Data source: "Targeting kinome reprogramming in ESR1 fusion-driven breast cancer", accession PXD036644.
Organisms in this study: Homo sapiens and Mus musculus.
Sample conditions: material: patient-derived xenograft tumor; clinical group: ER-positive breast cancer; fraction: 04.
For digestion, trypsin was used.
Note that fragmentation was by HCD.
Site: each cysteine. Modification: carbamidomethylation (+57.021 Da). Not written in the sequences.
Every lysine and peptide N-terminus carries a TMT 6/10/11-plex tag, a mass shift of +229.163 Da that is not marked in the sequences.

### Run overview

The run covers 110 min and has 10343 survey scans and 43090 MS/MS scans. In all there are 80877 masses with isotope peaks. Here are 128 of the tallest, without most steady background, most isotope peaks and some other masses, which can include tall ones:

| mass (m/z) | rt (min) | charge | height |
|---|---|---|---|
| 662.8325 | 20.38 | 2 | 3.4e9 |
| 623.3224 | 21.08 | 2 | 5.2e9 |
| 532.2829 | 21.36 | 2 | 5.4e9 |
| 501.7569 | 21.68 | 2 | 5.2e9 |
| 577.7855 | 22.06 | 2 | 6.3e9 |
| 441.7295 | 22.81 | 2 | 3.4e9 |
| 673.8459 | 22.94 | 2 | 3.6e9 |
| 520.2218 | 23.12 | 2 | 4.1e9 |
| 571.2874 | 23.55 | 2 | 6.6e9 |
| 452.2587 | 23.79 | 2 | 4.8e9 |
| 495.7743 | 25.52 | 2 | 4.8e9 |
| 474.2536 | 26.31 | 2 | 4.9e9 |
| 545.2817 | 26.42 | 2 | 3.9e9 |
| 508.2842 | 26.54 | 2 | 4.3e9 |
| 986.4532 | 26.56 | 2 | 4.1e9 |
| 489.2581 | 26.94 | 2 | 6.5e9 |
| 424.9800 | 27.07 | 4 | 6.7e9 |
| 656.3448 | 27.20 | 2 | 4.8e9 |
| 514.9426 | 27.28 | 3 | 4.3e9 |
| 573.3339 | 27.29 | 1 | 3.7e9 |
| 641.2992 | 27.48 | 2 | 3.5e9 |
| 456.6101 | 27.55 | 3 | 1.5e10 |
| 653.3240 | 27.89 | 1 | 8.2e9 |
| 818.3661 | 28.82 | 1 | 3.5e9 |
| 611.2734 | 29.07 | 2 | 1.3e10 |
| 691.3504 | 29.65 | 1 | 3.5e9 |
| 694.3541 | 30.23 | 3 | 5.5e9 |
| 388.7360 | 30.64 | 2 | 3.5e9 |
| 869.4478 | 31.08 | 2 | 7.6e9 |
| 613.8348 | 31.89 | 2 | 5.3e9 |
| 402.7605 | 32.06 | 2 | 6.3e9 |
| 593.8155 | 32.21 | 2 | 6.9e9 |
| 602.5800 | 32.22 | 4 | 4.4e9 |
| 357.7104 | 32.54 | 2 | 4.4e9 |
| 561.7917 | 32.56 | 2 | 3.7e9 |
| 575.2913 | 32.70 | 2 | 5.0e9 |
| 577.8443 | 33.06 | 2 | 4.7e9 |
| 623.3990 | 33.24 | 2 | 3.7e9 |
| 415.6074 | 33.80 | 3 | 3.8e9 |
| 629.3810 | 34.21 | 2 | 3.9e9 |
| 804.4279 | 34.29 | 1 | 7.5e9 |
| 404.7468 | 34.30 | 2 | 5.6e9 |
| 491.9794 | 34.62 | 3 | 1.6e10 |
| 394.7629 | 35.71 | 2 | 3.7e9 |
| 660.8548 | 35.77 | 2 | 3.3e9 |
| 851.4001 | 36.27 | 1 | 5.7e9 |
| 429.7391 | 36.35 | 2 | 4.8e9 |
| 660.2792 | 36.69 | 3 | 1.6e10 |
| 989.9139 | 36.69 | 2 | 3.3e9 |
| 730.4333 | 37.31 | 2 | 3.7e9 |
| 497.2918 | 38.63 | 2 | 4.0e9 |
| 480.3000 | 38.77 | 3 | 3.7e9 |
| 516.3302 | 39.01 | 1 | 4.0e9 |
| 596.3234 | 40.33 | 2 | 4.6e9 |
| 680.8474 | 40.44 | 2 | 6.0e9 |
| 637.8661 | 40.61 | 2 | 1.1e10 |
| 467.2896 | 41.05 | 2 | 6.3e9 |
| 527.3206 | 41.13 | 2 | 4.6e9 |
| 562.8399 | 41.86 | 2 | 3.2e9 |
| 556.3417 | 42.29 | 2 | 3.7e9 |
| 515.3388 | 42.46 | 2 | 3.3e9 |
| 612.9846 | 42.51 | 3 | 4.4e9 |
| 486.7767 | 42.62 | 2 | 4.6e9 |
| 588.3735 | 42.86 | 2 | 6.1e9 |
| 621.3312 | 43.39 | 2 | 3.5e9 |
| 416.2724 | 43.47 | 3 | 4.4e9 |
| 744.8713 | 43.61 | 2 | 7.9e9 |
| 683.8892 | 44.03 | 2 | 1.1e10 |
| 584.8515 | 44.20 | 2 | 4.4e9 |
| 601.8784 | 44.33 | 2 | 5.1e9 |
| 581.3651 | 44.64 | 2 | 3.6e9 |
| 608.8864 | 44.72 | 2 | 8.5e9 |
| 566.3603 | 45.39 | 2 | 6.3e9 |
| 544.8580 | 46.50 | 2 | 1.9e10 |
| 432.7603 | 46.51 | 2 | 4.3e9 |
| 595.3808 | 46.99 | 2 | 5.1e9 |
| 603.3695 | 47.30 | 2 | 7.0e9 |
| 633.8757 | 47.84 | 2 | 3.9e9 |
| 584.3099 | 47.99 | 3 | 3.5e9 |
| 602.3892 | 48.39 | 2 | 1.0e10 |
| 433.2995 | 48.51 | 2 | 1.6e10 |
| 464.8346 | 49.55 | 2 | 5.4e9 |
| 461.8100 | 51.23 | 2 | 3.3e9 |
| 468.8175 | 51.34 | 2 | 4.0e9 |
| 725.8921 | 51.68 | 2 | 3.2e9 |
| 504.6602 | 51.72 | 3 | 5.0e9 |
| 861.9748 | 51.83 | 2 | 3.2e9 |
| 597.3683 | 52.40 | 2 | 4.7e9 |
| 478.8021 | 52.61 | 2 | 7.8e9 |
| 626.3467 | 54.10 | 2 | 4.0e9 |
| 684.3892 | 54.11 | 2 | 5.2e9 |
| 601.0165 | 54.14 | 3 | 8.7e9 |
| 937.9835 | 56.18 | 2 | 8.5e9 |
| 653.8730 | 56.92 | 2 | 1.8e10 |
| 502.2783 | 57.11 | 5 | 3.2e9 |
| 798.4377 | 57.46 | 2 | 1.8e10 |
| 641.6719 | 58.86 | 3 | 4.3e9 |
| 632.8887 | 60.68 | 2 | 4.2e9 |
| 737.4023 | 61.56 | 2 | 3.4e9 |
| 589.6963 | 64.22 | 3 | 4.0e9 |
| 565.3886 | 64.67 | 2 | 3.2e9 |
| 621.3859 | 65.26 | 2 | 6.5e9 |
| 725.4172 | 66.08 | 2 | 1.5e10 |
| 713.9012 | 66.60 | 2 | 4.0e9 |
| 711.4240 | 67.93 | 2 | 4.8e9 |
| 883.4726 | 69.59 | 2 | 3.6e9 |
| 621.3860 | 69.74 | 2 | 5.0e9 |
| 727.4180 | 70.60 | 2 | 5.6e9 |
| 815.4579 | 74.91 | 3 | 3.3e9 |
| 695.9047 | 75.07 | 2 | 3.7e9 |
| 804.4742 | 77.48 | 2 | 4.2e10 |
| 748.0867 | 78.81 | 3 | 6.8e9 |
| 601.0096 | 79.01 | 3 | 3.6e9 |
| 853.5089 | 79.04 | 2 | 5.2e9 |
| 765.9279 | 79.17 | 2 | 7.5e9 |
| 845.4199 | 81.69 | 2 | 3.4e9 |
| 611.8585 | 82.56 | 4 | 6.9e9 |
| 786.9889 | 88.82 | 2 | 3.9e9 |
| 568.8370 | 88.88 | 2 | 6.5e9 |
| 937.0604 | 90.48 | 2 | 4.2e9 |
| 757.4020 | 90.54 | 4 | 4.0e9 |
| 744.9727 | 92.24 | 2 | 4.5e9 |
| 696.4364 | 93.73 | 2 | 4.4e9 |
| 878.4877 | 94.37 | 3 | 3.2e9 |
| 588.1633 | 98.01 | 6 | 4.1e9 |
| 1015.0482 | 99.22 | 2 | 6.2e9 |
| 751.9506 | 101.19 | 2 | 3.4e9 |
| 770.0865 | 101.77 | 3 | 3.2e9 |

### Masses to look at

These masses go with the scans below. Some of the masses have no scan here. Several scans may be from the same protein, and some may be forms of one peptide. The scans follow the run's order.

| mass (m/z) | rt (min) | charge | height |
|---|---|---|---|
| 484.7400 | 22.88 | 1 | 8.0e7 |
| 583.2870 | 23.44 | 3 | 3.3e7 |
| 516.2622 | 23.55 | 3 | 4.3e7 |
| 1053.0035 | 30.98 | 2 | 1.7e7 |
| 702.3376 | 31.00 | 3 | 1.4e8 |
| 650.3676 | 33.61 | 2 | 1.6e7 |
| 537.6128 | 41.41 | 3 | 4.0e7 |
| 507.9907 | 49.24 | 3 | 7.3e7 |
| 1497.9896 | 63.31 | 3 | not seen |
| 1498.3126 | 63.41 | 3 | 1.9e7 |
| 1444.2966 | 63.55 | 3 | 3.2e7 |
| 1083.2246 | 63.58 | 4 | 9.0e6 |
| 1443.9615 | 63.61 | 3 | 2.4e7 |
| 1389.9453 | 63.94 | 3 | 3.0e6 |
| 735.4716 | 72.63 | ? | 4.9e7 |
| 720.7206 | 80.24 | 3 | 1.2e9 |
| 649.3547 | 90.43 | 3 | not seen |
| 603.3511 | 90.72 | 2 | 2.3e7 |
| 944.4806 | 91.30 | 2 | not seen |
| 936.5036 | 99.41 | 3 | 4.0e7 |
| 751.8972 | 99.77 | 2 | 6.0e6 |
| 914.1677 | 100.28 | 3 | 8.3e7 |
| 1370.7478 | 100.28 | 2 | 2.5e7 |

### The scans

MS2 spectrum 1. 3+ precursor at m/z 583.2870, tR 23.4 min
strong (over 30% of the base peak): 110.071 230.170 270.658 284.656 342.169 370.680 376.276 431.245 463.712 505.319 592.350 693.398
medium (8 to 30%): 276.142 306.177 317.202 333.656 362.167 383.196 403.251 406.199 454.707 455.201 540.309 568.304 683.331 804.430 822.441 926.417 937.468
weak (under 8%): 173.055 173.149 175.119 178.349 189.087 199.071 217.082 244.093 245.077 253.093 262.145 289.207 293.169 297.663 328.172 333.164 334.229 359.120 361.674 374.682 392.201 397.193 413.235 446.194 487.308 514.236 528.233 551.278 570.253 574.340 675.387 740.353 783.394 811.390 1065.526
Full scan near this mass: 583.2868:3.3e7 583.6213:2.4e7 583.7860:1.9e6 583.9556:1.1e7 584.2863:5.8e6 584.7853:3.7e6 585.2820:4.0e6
Likeliest peptide: SNHDGADETSEK
How sure: very strong
Could also be: none close
Identified fragments: [(110.071, "imm. H"), (173.055, "internal DG"), (189.087, "internal TS"), (199.071, "internal SE-H2O"), (217.082, "internal SE"), (230.170, "intact tag"), (244.093, "internal DGA"), (245.077, "internal DE"), (253.093, "internal HD"), (276.142, "b3-NH3++"), (284.656, "b3++"), (289.207, "a1+"), (317.202, "b1+"), (333.164, "b4-H2O++"), (333.656, "b4-NH3++"), (342.169, "b4++"), (359.120, "internal DGAD"), (361.674, "b5-H2O++"), (362.167, "b5-NH3++"), (370.680, "b5++"), (376.276, "y1+"), (397.193, "b6-H2O++"), (403.251, "a2+"), (406.199, "b6++"), (413.235, "b2-H2O+"), (431.245, "b2+"), (454.707, "b7-H2O++"), (455.201, "b7-NH3++"), (463.712, "b7++"), (487.308, "y2-H2O+"), (505.319, "y2+"), (528.233, "b8++"), (540.309, "a3+"), (551.278, "b3-NH3+"), (568.304, "b3+"), (574.340, "y3-H2O+"), (592.350, "y3+"), (675.387, "y4-H2O+"), (683.331, "b4+"), (693.398, "y4+"), (740.353, "b5+"), (783.394, "a6+"), (804.430, "y5-H2O+"), (811.390, "b6+"), (822.441, "y5+"), (926.417, "b7+"), (937.468, "y6+"), (1065.526, "y8+")]

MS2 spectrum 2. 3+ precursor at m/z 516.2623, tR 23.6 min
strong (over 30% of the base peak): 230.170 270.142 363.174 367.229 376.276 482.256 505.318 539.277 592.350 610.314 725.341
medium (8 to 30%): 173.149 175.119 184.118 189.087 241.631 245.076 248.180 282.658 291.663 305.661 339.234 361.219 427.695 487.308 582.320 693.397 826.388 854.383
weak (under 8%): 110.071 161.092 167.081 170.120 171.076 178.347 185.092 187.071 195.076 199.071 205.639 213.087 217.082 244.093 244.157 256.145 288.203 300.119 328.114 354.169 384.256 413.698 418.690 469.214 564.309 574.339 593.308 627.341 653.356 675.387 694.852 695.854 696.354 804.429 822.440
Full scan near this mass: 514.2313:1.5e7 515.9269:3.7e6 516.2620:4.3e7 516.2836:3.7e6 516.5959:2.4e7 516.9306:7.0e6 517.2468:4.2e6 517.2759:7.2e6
Relative to scan 1, the neutral mass is about 201.07 Da lighter. Recurring here: scan 1's y1+, y2+, y3+, y4+ and y5+. Moved by the same mass, divided by the ion's charge: scan 1's b3+ to 367.229 (b1+ here), b3++ to 184.118 (b1++ here), b4+ to 482.256 (b2+ here), b4++ to 241.631 (b2++ here), b5+ to 539.277 (b3+ here).
Likeliest peptide: HDGADETSEK
How sure: very strong
Could also be: none close
Identified fragments: [(110.071, "imm. H"), (161.092, "internal TS-CO"), (171.076, "internal TS-H2O"), (184.118, "b1++"), (187.071, "internal AD"), (189.087, "internal TS"), (199.071, "internal SE-H2O"), (217.082, "internal SE"), (230.170, "intact tag"), (241.631, "b2++"), (244.093, "internal DGA"), (244.157, "y2-H2O++"), (245.076, "internal DE"), (270.142, "b3++"), (305.661, "b4++"), (339.234, "a1+"), (354.169, "b5-H2O++"), (363.174, "b5++"), (367.229, "b1+"), (376.276, "y1+"), (418.690, "b6-H2O++"), (427.695, "b6++"), (469.214, "b7-H2O++"), (482.256, "b2+"), (487.308, "y2-H2O+"), (505.318, "y2+"), (539.277, "b3+"), (574.339, "y3-H2O+"), (582.320, "a4+"), (592.350, "y3+"), (610.314, "b4+"), (675.387, "y4-H2O+"), (693.397, "y4+"), (725.341, "b5+"), (804.429, "y5-H2O+"), (822.440, "y5+"), (826.388, "a6+"), (854.383, "b6+")]

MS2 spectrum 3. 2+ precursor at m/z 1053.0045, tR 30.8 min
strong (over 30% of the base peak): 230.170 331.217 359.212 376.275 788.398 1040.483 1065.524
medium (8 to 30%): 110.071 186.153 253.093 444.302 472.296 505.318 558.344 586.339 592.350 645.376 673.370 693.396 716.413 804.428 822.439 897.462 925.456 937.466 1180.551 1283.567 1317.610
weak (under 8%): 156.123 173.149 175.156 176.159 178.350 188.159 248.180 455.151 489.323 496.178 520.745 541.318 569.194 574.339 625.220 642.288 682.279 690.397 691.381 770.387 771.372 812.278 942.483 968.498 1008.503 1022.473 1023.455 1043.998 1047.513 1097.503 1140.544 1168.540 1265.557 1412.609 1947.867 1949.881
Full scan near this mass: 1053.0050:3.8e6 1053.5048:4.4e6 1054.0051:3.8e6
Relative to scan 1, this peptide measures about 357.16 Da heavier. Shared peaks include scan 1's y1+, y2+, y3+, y4+, y5+, y6+ and y8+. Moved by the same mass, divided by the ion's charge: scan 1's b2+ to 788.398 (b5+ here), b3+ to 925.456 (b6+ here), b4+ to 1040.483 (b7+ here), b4++ to 520.745 (b7++ here), b5+ to 1097.503 (b8+ here).
Likeliest peptide: ELNSN[Deamidated]HDGADETSEK
How sure: very strong
Could also be: none close
Identified fragments: [(110.071, "imm. H"), (230.170, "intact tag"), (253.093, "internal N[Deamidated]H"), (331.217, "a1+"), (359.212, "b1+"), (376.275, "y1+"), (444.302, "a2+"), (455.151, "internal SN[Deamidated]HD"), (472.296, "b2+"), (505.318, "y2+"), (520.745, "b7++"), (558.344, "a3+"), (574.339, "y3-H2O+"), (586.339, "b3+"), (592.350, "y3+"), (642.288, "b10++"), (645.376, "a4+"), (673.370, "b4+"), (693.396, "y4+"), (770.387, "b5-H2O+"), (771.372, "b5-NH3+"), (788.398, "b5+"), (804.428, "y5-H2O+"), (822.439, "y5+"), (897.462, "a6+"), (925.456, "b6+"), (937.466, "y6+"), (1008.503, "y7+"), (1022.473, "b7-H2O+"), (1023.455, "b7-NH3+"), (1040.483, "b7+"), (1043.998, "precursor-H2O++"), (1047.513, "y8-H2O+"), (1065.524, "y8+"), (1097.503, "b8+"), (1140.544, "a9+"), (1168.540, "b9+"), (1180.551, "y9+"), (1265.557, "b10-H2O+"), (1283.567, "b10+"), (1317.610, "y10+"), (1412.609, "b11+")]

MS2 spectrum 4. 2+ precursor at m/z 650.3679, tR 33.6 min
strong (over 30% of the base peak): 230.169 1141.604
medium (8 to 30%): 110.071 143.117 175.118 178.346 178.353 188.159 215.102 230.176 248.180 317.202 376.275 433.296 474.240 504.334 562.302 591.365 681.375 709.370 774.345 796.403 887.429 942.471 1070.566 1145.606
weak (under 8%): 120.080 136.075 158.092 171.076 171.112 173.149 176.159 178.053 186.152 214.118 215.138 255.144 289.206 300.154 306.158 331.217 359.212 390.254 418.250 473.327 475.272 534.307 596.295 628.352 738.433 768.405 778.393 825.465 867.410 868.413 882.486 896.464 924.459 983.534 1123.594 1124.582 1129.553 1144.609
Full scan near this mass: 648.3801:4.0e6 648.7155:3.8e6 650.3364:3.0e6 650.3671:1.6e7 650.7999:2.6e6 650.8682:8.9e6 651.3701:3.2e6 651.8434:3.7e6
Likeliest peptide: STYQSQK
How sure: weak
Could also be: none close
Identified fragments: [(136.075, "imm. Y"), (230.169, "intact tag"), (289.206, "a1+"), (317.202, "b1+"), (376.275, "y1+"), (390.254, "a2+"), (418.250, "b2+"), (504.334, "y2+"), (591.365, "y3+"), (681.375, "a4+"), (709.370, "b4+"), (768.405, "a5+"), (778.393, "b5-H2O+"), (796.403, "b5+"), (882.486, "y5+"), (896.464, "a6+"), (924.459, "b6+"), (983.534, "y6+")]

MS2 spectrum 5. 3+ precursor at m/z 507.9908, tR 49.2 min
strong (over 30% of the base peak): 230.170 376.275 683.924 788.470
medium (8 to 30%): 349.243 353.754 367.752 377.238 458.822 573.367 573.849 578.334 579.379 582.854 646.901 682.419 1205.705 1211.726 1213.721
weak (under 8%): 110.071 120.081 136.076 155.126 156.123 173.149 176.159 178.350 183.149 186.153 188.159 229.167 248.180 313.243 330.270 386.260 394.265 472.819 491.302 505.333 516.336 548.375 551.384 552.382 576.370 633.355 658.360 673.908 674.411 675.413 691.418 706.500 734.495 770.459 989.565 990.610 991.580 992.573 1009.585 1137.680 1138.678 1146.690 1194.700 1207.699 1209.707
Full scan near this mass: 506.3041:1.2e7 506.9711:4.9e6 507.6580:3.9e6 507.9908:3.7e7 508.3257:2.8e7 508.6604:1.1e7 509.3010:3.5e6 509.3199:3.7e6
Likeliest peptide: FKPLSDK
How sure: very strong
Could also be: none close
Identified fragments: [(120.081, "imm. F"), (230.170, "intact tag"), (349.243, "a1+"), (367.752, "b2++"), (376.275, "y1+"), (377.238, "b1+"), (472.819, "b4++"), (491.302, "y2+"), (516.336, "b5++"), (573.367, "y6++"), (573.849, "b6++"), (578.334, "y3+"), (691.418, "y4+"), (706.500, "a2+"), (734.495, "b2+"), (770.459, "y5-H2O+"), (788.470, "y5+"), (1146.690, "b6+")]

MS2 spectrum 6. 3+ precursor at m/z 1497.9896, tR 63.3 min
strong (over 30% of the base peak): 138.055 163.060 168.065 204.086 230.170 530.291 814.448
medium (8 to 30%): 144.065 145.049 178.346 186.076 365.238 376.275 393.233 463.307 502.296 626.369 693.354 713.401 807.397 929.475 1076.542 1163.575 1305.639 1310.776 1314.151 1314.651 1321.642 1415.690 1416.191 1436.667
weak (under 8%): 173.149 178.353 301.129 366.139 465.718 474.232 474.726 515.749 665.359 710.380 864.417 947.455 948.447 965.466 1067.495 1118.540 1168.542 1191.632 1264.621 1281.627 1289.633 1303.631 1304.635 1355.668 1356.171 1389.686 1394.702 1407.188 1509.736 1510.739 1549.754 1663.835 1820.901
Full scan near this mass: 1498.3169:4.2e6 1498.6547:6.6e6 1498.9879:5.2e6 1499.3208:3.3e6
Likeliest peptide: YHYN[Glycan:HexNAc2Hex9]GTLLDGTSFDTSYSK
How sure: strong
Could also be: none close
Identified fragments: [(138.055, "HexNAc fragment"), (144.065, "HexNAc fragment"), (168.065, "HexNAc-2H2O"), (186.076, "HexNAc-H2O"), (204.086, "HexNAc"), (230.170, "intact tag"), (301.129, "internal HY"), (365.238, "a1+"), (366.139, "HexHexNAc"), (376.275, "y1+"), (393.233, "b1+"), (463.307, "y2+"), (474.232, "b6-H2O++"), (474.726, "b6-NH3++"), (502.296, "a2+"), (530.291, "b2+"), (626.369, "y3+"), (665.359, "a3+"), (693.354, "b3+"), (713.401, "y4+"), (807.397, "b4+"), (814.448, "y5+"), (864.417, "b5+"), (929.475, "y6+"), (947.455, "b6-H2O+"), (948.447, "b6-NH3+"), (965.466, "b6+"), (1076.542, "y7+"), (1163.575, "y8+"), (1191.632, "b8+"), (1264.621, "y9+"), (1289.633, "b9-NH3+"), (1303.631, "y10-H2O+"), (1304.635, "y10-H2O+ isotope"), (1314.151, "Y0++"), (1314.651, "Y0++ isotope"), (1321.642, "y10+"), (1415.690, "Y1++"), (1416.191, "Y1++ isotope"), (1436.667, "y11+"), (1549.754, "y12+"), (1820.901, "y15+")]

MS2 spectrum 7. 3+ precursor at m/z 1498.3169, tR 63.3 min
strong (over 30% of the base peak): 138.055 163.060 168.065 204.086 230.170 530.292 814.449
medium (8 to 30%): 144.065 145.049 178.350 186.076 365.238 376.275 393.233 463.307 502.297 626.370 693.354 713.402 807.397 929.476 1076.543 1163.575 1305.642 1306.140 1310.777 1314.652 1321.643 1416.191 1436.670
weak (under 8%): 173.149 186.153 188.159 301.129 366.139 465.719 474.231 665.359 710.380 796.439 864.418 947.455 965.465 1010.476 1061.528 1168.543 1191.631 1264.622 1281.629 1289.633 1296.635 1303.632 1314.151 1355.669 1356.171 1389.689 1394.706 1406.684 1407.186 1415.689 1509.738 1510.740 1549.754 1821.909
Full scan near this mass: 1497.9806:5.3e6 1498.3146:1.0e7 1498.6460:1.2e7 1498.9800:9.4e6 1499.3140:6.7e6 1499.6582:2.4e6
Likeliest peptide: YHYN[Glycan:HexNAc2Hex9]GTLLDGTSFDTSYSK selected as M+1
How sure: strong
Could also be: none close
Identified fragments: [(138.055, "HexNAc fragment"), (144.065, "HexNAc fragment"), (168.065, "HexNAc-2H2O"), (186.076, "HexNAc-H2O"), (204.086, "HexNAc"), (230.170, "intact tag"), (301.129, "internal HY"), (365.238, "a1+"), (366.139, "HexHexNAc"), (376.275, "y1+"), (393.233, "b1+"), (463.307, "y2+"), (474.231, "b6-H2O++"), (502.297, "a2+"), (530.292, "b2+"), (626.370, "y3+"), (665.359, "a3+"), (693.354, "b3+"), (713.402, "y4+"), (796.439, "y5-H2O+"), (807.397, "b4+"), (814.449, "y5+"), (864.418, "b5+"), (929.476, "y6+"), (947.455, "b6-H2O+"), (965.465, "b6+"), (1061.528, "b7-NH3+"), (1076.543, "y7+"), (1163.575, "y8+"), (1191.631, "b8+"), (1264.622, "y9+"), (1289.633, "b9-NH3+"), (1303.632, "y10-H2O+"), (1314.151, "Y0++"), (1314.652, "Y0++ isotope"), (1321.643, "y10+"), (1415.689, "Y1++"), (1416.191, "Y1++ isotope"), (1436.670, "y11+"), (1549.754, "y12+")]

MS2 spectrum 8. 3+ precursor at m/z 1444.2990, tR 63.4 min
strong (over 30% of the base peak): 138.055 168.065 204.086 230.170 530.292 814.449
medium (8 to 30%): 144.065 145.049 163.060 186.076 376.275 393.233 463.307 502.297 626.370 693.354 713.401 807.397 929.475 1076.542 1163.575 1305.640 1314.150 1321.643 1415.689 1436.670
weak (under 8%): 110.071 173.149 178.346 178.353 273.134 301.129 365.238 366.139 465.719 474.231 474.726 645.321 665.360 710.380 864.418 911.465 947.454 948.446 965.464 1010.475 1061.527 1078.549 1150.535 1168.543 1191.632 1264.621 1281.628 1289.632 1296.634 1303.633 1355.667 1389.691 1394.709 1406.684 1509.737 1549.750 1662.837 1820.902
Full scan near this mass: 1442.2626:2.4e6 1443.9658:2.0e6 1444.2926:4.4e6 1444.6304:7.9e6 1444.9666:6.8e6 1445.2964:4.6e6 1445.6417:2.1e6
Likeliest peptide: YHYN[Glycan:HexNAc2Hex8]GTLLDGTSFDTSYSK selected as M+1
How sure: strong
Could also be: none close
Identified fragments: [(110.071, "imm. H"), (138.055, "HexNAc fragment"), (144.065, "HexNAc fragment"), (168.065, "HexNAc-2H2O"), (186.076, "HexNAc-H2O"), (204.086, "HexNAc"), (230.170, "intact tag"), (273.134, "internal HY-CO"), (301.129, "internal HY"), (365.238, "a1+"), (366.139, "HexHexNAc"), (376.275, "y1+"), (393.233, "b1+"), (463.307, "y2+"), (474.231, "b6-H2O++"), (474.726, "b6-NH3++"), (502.297, "a2+"), (530.292, "b2+"), (626.370, "y3+"), (645.321, "b9-NH3++"), (665.360, "a3+"), (693.354, "b3+"), (713.401, "y4+"), (807.397, "b4+"), (814.449, "y5+"), (864.418, "b5+"), (911.465, "y6-H2O+"), (929.475, "y6+"), (947.454, "b6-H2O+"), (948.446, "b6-NH3+"), (965.464, "b6+"), (1061.527, "b7-NH3+"), (1076.542, "y7+"), (1078.549, "b7+"), (1163.575, "y8+"), (1191.632, "b8+"), (1264.621, "y9+"), (1289.632, "b9-NH3+"), (1303.633, "y10-H2O+"), (1314.150, "Y0++"), (1321.643, "y10+"), (1415.689, "Y1++"), (1436.670, "y11+"), (1549.750, "y12+"), (1662.837, "y13+"), (1820.902, "y15+")]

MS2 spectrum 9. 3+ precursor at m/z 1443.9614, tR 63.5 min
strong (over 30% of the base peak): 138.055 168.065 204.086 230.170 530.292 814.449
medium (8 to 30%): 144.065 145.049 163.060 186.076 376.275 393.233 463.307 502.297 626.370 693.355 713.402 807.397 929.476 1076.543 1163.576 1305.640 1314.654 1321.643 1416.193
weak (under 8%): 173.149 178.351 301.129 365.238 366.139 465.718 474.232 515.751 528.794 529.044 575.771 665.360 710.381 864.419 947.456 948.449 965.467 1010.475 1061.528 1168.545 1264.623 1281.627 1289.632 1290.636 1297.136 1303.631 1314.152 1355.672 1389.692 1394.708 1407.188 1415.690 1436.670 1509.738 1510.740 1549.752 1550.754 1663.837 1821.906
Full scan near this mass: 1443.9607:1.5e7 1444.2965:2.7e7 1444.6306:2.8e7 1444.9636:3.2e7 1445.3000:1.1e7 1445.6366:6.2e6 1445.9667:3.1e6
Likeliest peptide: YHYN[Glycan:HexNAc2Hex8]GTLLDGTSFDTSYSK
How sure: strong
Could also be: none close
Identified fragments: [(138.055, "HexNAc fragment"), (144.065, "HexNAc fragment"), (168.065, "HexNAc-2H2O"), (186.076, "HexNAc-H2O"), (204.086, "HexNAc"), (230.170, "intact tag"), (301.129, "internal HY"), (365.238, "a1+"), (366.139, "HexHexNAc"), (376.275, "y1+"), (393.233, "b1+"), (463.307, "y2+"), (474.232, "b6-H2O++"), (502.297, "a2+"), (530.292, "b2+"), (626.370, "y3+"), (665.360, "a3+"), (693.355, "b3+"), (713.402, "y4+"), (807.397, "b4+"), (814.449, "y5+"), (864.419, "b5+"), (929.476, "y6+"), (947.456, "b6-H2O+"), (965.467, "b6+"), (1061.528, "b7-NH3+"), (1076.543, "y7+"), (1163.576, "y8+"), (1264.623, "y9+"), (1289.632, "b9-NH3+"), (1290.636, "b9-NH3+ isotope"), (1303.631, "y10-H2O+"), (1314.152, "Y0++"), (1314.654, "Y0++ isotope"), (1321.643, "y10+"), (1415.690, "Y1++"), (1416.193, "Y1++ isotope"), (1436.670, "y11+"), (1549.752, "y12+"), (1550.754, "y12+ isotope")]

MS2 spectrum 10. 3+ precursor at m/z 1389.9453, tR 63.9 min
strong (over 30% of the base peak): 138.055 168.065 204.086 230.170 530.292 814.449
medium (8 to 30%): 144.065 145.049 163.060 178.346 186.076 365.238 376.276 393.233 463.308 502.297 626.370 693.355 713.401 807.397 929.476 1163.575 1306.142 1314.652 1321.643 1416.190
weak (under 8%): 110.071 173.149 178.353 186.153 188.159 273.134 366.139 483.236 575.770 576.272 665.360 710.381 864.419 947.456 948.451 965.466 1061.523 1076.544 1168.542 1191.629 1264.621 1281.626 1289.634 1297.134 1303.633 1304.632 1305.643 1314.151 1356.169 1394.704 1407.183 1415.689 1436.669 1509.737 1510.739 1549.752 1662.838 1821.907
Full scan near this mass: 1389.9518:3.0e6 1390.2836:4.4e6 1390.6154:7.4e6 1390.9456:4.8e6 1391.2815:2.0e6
Likeliest peptide: YHYN[Glycan:HexNAc2Hex7]GTLLDGTSFDTSYSK
How sure: strong
Could also be: none close
Identified fragments: [(110.071, "imm. H"), (138.055, "HexNAc fragment"), (144.065, "HexNAc fragment"), (168.065, "HexNAc-2H2O"), (186.076, "HexNAc-H2O"), (204.086, "HexNAc"), (230.170, "intact tag"), (365.238, "a1+"), (366.139, "HexHexNAc"), (376.276, "y1+"), (393.233, "b1+"), (463.308, "y2+"), (483.236, "b6++"), (502.297, "a2+"), (530.292, "b2+"), (626.370, "y3+"), (665.360, "a3+"), (693.355, "b3+"), (713.401, "y4+"), (807.397, "b4+"), (814.449, "y5+"), (864.419, "b5+"), (929.476, "y6+"), (947.456, "b6-H2O+"), (948.451, "b6-H2O+ isotope"), (965.466, "b6+"), (1061.523, "b7-NH3+"), (1076.544, "y7+"), (1163.575, "y8+"), (1191.629, "b8+"), (1264.621, "y9+"), (1289.634, "b9-NH3+"), (1303.633, "y10-H2O+"), (1304.632, "y10-H2O+ isotope"), (1314.151, "Y0++"), (1314.652, "Y0++ isotope"), (1321.643, "y10+"), (1415.689, "Y1++"), (1436.669, "y11+"), (1549.752, "y12+"), (1662.838, "y13+")]

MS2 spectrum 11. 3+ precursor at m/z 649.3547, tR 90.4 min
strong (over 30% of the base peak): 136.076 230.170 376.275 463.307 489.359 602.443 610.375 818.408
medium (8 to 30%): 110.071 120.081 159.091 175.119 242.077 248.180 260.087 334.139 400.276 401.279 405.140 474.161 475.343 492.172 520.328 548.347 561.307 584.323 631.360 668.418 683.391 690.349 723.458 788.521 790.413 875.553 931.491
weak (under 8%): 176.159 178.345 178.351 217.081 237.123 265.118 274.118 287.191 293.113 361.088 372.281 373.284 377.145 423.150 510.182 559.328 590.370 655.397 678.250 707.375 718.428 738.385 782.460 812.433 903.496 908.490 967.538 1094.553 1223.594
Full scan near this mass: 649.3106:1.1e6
Likeliest peptide: TTEEQIYELFSK
How sure: very strong
Could also be: none close
Identified fragments: [(120.081, "imm. F"), (136.076, "imm. Y"), (230.170, "intact tag"), (376.275, "y1+"), (463.307, "y2+"), (561.307, "b3+"), (610.375, "y3+"), (690.349, "b4+"), (723.458, "y4+"), (790.413, "a5+"), (818.408, "b5+"), (903.496, "a6+"), (931.491, "b6+"), (1094.553, "b7+"), (1223.594, "b8+")]

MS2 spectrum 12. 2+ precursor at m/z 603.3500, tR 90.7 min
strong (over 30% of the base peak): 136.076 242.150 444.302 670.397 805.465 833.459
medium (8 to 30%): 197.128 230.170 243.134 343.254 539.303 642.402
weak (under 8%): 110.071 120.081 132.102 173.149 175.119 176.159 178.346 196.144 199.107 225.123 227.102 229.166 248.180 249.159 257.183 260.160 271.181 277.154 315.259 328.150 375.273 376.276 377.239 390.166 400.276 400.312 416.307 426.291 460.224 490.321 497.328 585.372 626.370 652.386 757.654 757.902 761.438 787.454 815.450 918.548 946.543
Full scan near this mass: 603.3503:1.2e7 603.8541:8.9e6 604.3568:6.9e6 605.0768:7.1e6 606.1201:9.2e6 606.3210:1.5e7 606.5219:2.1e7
Likeliest peptide: LTPEYLQL
How sure: very strong
Could also be: none close
Identified fragments: [(132.102, "y1+"), (136.076, "imm. Y"), (199.107, "internal TP"), (227.102, "internal PE"), (230.170, "intact tag"), (242.150, "y2-H2O+"), (243.134, "y2-NH3+"), (249.159, "internal YL-CO"), (260.160, "y2+"), (277.154, "internal YL"), (315.259, "a1+"), (328.150, "internal TPE"), (343.254, "b1+"), (390.166, "internal PEY"), (416.307, "a2+"), (426.291, "b2-H2O+"), (444.302, "b2+"), (642.402, "a4+"), (652.386, "b4-H2O+"), (670.397, "b4+"), (805.465, "a5+"), (815.450, "b5-H2O+"), (833.459, "b5+"), (918.548, "a6+"), (946.543, "b6+")]

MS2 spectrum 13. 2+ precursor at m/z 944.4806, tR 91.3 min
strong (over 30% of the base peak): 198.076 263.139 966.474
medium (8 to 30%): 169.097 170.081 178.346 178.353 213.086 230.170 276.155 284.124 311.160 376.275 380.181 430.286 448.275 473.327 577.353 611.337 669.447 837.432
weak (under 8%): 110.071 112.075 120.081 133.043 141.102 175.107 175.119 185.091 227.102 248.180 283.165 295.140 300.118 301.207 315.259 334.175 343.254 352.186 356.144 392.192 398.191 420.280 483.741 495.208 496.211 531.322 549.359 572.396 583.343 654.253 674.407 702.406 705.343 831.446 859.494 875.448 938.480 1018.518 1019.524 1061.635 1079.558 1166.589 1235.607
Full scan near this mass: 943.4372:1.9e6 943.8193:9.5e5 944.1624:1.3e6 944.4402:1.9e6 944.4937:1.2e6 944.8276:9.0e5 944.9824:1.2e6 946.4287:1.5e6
Likeliest peptide: no peptide assigned

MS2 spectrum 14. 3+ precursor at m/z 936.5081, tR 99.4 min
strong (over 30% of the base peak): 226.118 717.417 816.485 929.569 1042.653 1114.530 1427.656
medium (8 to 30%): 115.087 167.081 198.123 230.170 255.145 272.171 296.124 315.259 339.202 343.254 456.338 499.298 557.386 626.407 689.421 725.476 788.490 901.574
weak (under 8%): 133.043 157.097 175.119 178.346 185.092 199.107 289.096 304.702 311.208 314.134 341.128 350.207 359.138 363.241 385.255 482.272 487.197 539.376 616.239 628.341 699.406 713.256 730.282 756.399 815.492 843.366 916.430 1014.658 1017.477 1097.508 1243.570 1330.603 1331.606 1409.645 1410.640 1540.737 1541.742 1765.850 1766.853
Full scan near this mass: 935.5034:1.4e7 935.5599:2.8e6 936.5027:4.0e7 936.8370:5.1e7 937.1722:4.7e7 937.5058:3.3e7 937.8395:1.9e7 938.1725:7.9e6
Likeliest peptide: ILTCVLLPQLPSEPTCQENLPR
How sure: strong
Could also be: none close
Identified fragments: [(133.043, "imm. C(cam)"), (157.097, "internal PS-CO"), (167.081, "internal PS-H2O"), (175.119, "y1+"), (185.092, "internal PS"), (198.123, "internal PQ-CO"), (199.107, "internal PT"), (226.118, "internal PQ"), (230.170, "intact tag"), (255.145, "y2-NH3+"), (272.171, "y2+"), (289.096, "internal CQ"), (296.124, "internal PSE-H2O"), (314.134, "internal PSE"), (315.259, "a1+"), (339.202, "internal LPQ"), (341.128, "internal PTC-H2O"), (343.254, "b1+"), (359.138, "internal PTC"), (385.255, "y3+"), (456.338, "b2+"), (482.272, "y4-NH3+"), (487.197, "internal PTCQ"), (499.298, "y4+"), (539.376, "b3-H2O+"), (557.386, "b3+"), (616.239, "internal PTCQE"), (628.341, "y5+"), (689.421, "a4+"), (699.406, "b4-H2O+"), (717.417, "b4+"), (730.282, "internal PTCQEN"), (756.399, "y6+"), (788.490, "a5+"), (816.485, "b5+"), (901.574, "a6+"), (916.430, "y7+"), (929.569, "b6+"), (1014.658, "a7+"), (1017.477, "y8+"), (1042.653, "b7+"), (1097.508, "y9-NH3+"), (1114.530, "y9+"), (1243.570, "y10+"), (1330.603, "y11+"), (1331.606, "y11+ isotope"), (1409.645, "y12-H2O+"), (1410.640, "y12-NH3+"), (1427.656, "y12+"), (1540.737, "y13+"), (1541.742, "y13+ isotope"), (1765.850, "y15+"), (1766.853, "y15+ isotope")]

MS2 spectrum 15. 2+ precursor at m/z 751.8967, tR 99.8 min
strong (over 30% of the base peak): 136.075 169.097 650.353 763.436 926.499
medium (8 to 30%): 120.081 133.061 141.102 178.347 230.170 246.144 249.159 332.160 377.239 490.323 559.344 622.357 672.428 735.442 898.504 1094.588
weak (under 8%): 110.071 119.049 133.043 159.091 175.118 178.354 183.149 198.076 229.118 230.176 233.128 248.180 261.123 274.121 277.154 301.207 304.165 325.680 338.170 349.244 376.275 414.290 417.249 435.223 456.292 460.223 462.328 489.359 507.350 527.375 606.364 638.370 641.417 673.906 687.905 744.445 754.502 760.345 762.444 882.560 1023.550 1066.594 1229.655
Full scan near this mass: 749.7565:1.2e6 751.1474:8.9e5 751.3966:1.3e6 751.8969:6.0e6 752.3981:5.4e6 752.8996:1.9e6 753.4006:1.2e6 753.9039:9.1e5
Likeliest peptide: FICIYPAYLN
How sure: very strong
Could also be: none close
Identified fragments: [(120.081, "imm. F"), (133.043, "imm. C(cam)"), (133.061, "y1+"), (136.075, "imm. Y"), (141.102, "internal PA-CO"), (169.097, "internal PA"), (229.118, "y2-NH3+"), (230.170, "intact tag"), (233.128, "internal YP-CO"), (246.144, "y2+"), (249.159, "internal IY-CO"), (261.123, "internal YP"), (274.121, "internal IC"), (277.154, "internal IY"), (332.160, "internal YPA"), (349.244, "a1+"), (377.239, "b1+"), (462.328, "a2+"), (490.323, "b2+"), (622.357, "a3+"), (650.353, "b3+"), (735.442, "a4+"), (763.436, "b4+"), (898.504, "a5+"), (926.499, "b5+"), (1023.550, "b6+"), (1066.594, "a7+"), (1094.588, "b7+")]

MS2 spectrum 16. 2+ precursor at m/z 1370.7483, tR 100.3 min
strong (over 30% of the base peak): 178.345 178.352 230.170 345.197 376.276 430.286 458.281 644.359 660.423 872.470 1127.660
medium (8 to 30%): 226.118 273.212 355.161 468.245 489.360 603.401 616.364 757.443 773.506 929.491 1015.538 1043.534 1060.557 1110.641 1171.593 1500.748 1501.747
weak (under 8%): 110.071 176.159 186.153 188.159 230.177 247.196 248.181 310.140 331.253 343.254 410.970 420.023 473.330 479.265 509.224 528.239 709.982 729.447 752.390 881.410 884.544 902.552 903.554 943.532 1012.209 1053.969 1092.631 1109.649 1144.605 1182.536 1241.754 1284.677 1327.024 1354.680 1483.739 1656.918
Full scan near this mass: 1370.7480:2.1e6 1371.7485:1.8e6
Likeliest peptide: DLWLDGNQLSELPQEIGNLK
How sure: very strong
Could also be: none close
Identified fragments: [(226.118, "internal PQ"), (230.170, "intact tag"), (345.197, "b1+"), (355.161, "internal PQE"), (376.276, "y1+"), (430.286, "a2+"), (458.281, "b2+"), (468.245, "internal ELPQ"), (489.360, "y2+"), (603.401, "y3+"), (616.364, "a3+"), (644.359, "b3+"), (660.423, "y4+"), (729.447, "a4+"), (757.443, "b4+"), (773.506, "y5+"), (872.470, "b5+"), (884.544, "y6-H2O+"), (902.552, "y6+"), (929.491, "b6+"), (1015.538, "a7+"), (1043.534, "b7+"), (1109.649, "y8-H2O+"), (1110.641, "y8-NH3+"), (1127.660, "y8+"), (1171.593, "b8+"), (1284.677, "b9+"), (1354.680, "b10-NH3+"), (1500.748, "b11+"), (1501.747, "b11+ isotope")]

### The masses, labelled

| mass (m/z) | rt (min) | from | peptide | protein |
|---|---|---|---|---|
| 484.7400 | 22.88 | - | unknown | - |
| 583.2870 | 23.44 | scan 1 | SNHDGADETSEK | SET (or a close relative) |
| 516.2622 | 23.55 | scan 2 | HDGADETSEK | SET (or a close relative) |
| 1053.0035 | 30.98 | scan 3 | ELNSN[Deamidated]HDGADETSEK | SET (or a close relative) |
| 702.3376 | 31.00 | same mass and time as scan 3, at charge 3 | ELNSN[Deamidated]HDGADETSEK | SET (or a close relative) |
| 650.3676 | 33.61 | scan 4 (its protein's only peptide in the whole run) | STYQSQK (only a guess) | LILRB1, if the peptide is right (rests on one peptide) |
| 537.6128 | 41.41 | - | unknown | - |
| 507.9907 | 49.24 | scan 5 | FKPLSDK | RFC4 |
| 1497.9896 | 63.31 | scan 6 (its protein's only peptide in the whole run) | YHYN[Glycan:HexNAc2Hex9]GTLLDGTSFDTSYSK | FKBP10 (rests on one peptide) |
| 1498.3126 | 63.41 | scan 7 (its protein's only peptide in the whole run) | YHYN[Glycan:HexNAc2Hex9]GTLLDGTSFDTSYSK selected as M+1 | FKBP10 (rests on one peptide) |
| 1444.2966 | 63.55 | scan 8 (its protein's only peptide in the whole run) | YHYN[Glycan:HexNAc2Hex8]GTLLDGTSFDTSYSK selected as M+1 | FKBP10 (rests on one peptide) |
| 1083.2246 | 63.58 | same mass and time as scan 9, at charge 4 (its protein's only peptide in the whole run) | YHYN[Glycan:HexNAc2Hex8]GTLLDGTSFDTSYSK | FKBP10 (rests on one peptide) |
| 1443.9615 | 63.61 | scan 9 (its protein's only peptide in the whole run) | YHYN[Glycan:HexNAc2Hex8]GTLLDGTSFDTSYSK | FKBP10 (rests on one peptide) |
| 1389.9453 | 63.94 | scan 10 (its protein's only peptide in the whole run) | YHYN[Glycan:HexNAc2Hex7]GTLLDGTSFDTSYSK | FKBP10 (rests on one peptide) |
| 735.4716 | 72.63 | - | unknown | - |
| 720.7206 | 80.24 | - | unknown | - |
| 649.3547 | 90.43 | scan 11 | TTEEQIYELFSK | NCBP2 |
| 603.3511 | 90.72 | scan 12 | LTPEYLQL | ERLIN2 |
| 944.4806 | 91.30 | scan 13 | unknown | - |
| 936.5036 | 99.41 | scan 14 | ILTCVLLPQLPSEPTCQENLPR | LRRC1 |
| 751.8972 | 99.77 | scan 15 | FICIYPAYLN | SRP19 |
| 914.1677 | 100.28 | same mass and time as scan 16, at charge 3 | DLWLDGNQLSELPQEIGNLK | LRRC1 |
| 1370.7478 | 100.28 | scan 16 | DLWLDGNQLSELPQEIGNLK | LRRC1 |

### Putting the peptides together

- Scans 1, 2 and 3: 3 peptides of Isoform 2 of Protein SET (SET, Q01105-2, Homo sapiens). These scans cover residues 12-26 of its 277 residues. Each could also come from a close relative.
- Scans 14 and 16: 2 peptides of Leucine-rich repeat-containing protein 1 (LRRC1, Q9BTT6, Homo sapiens). These scans cover residues 201-220 and 410-431 of its 524 residues.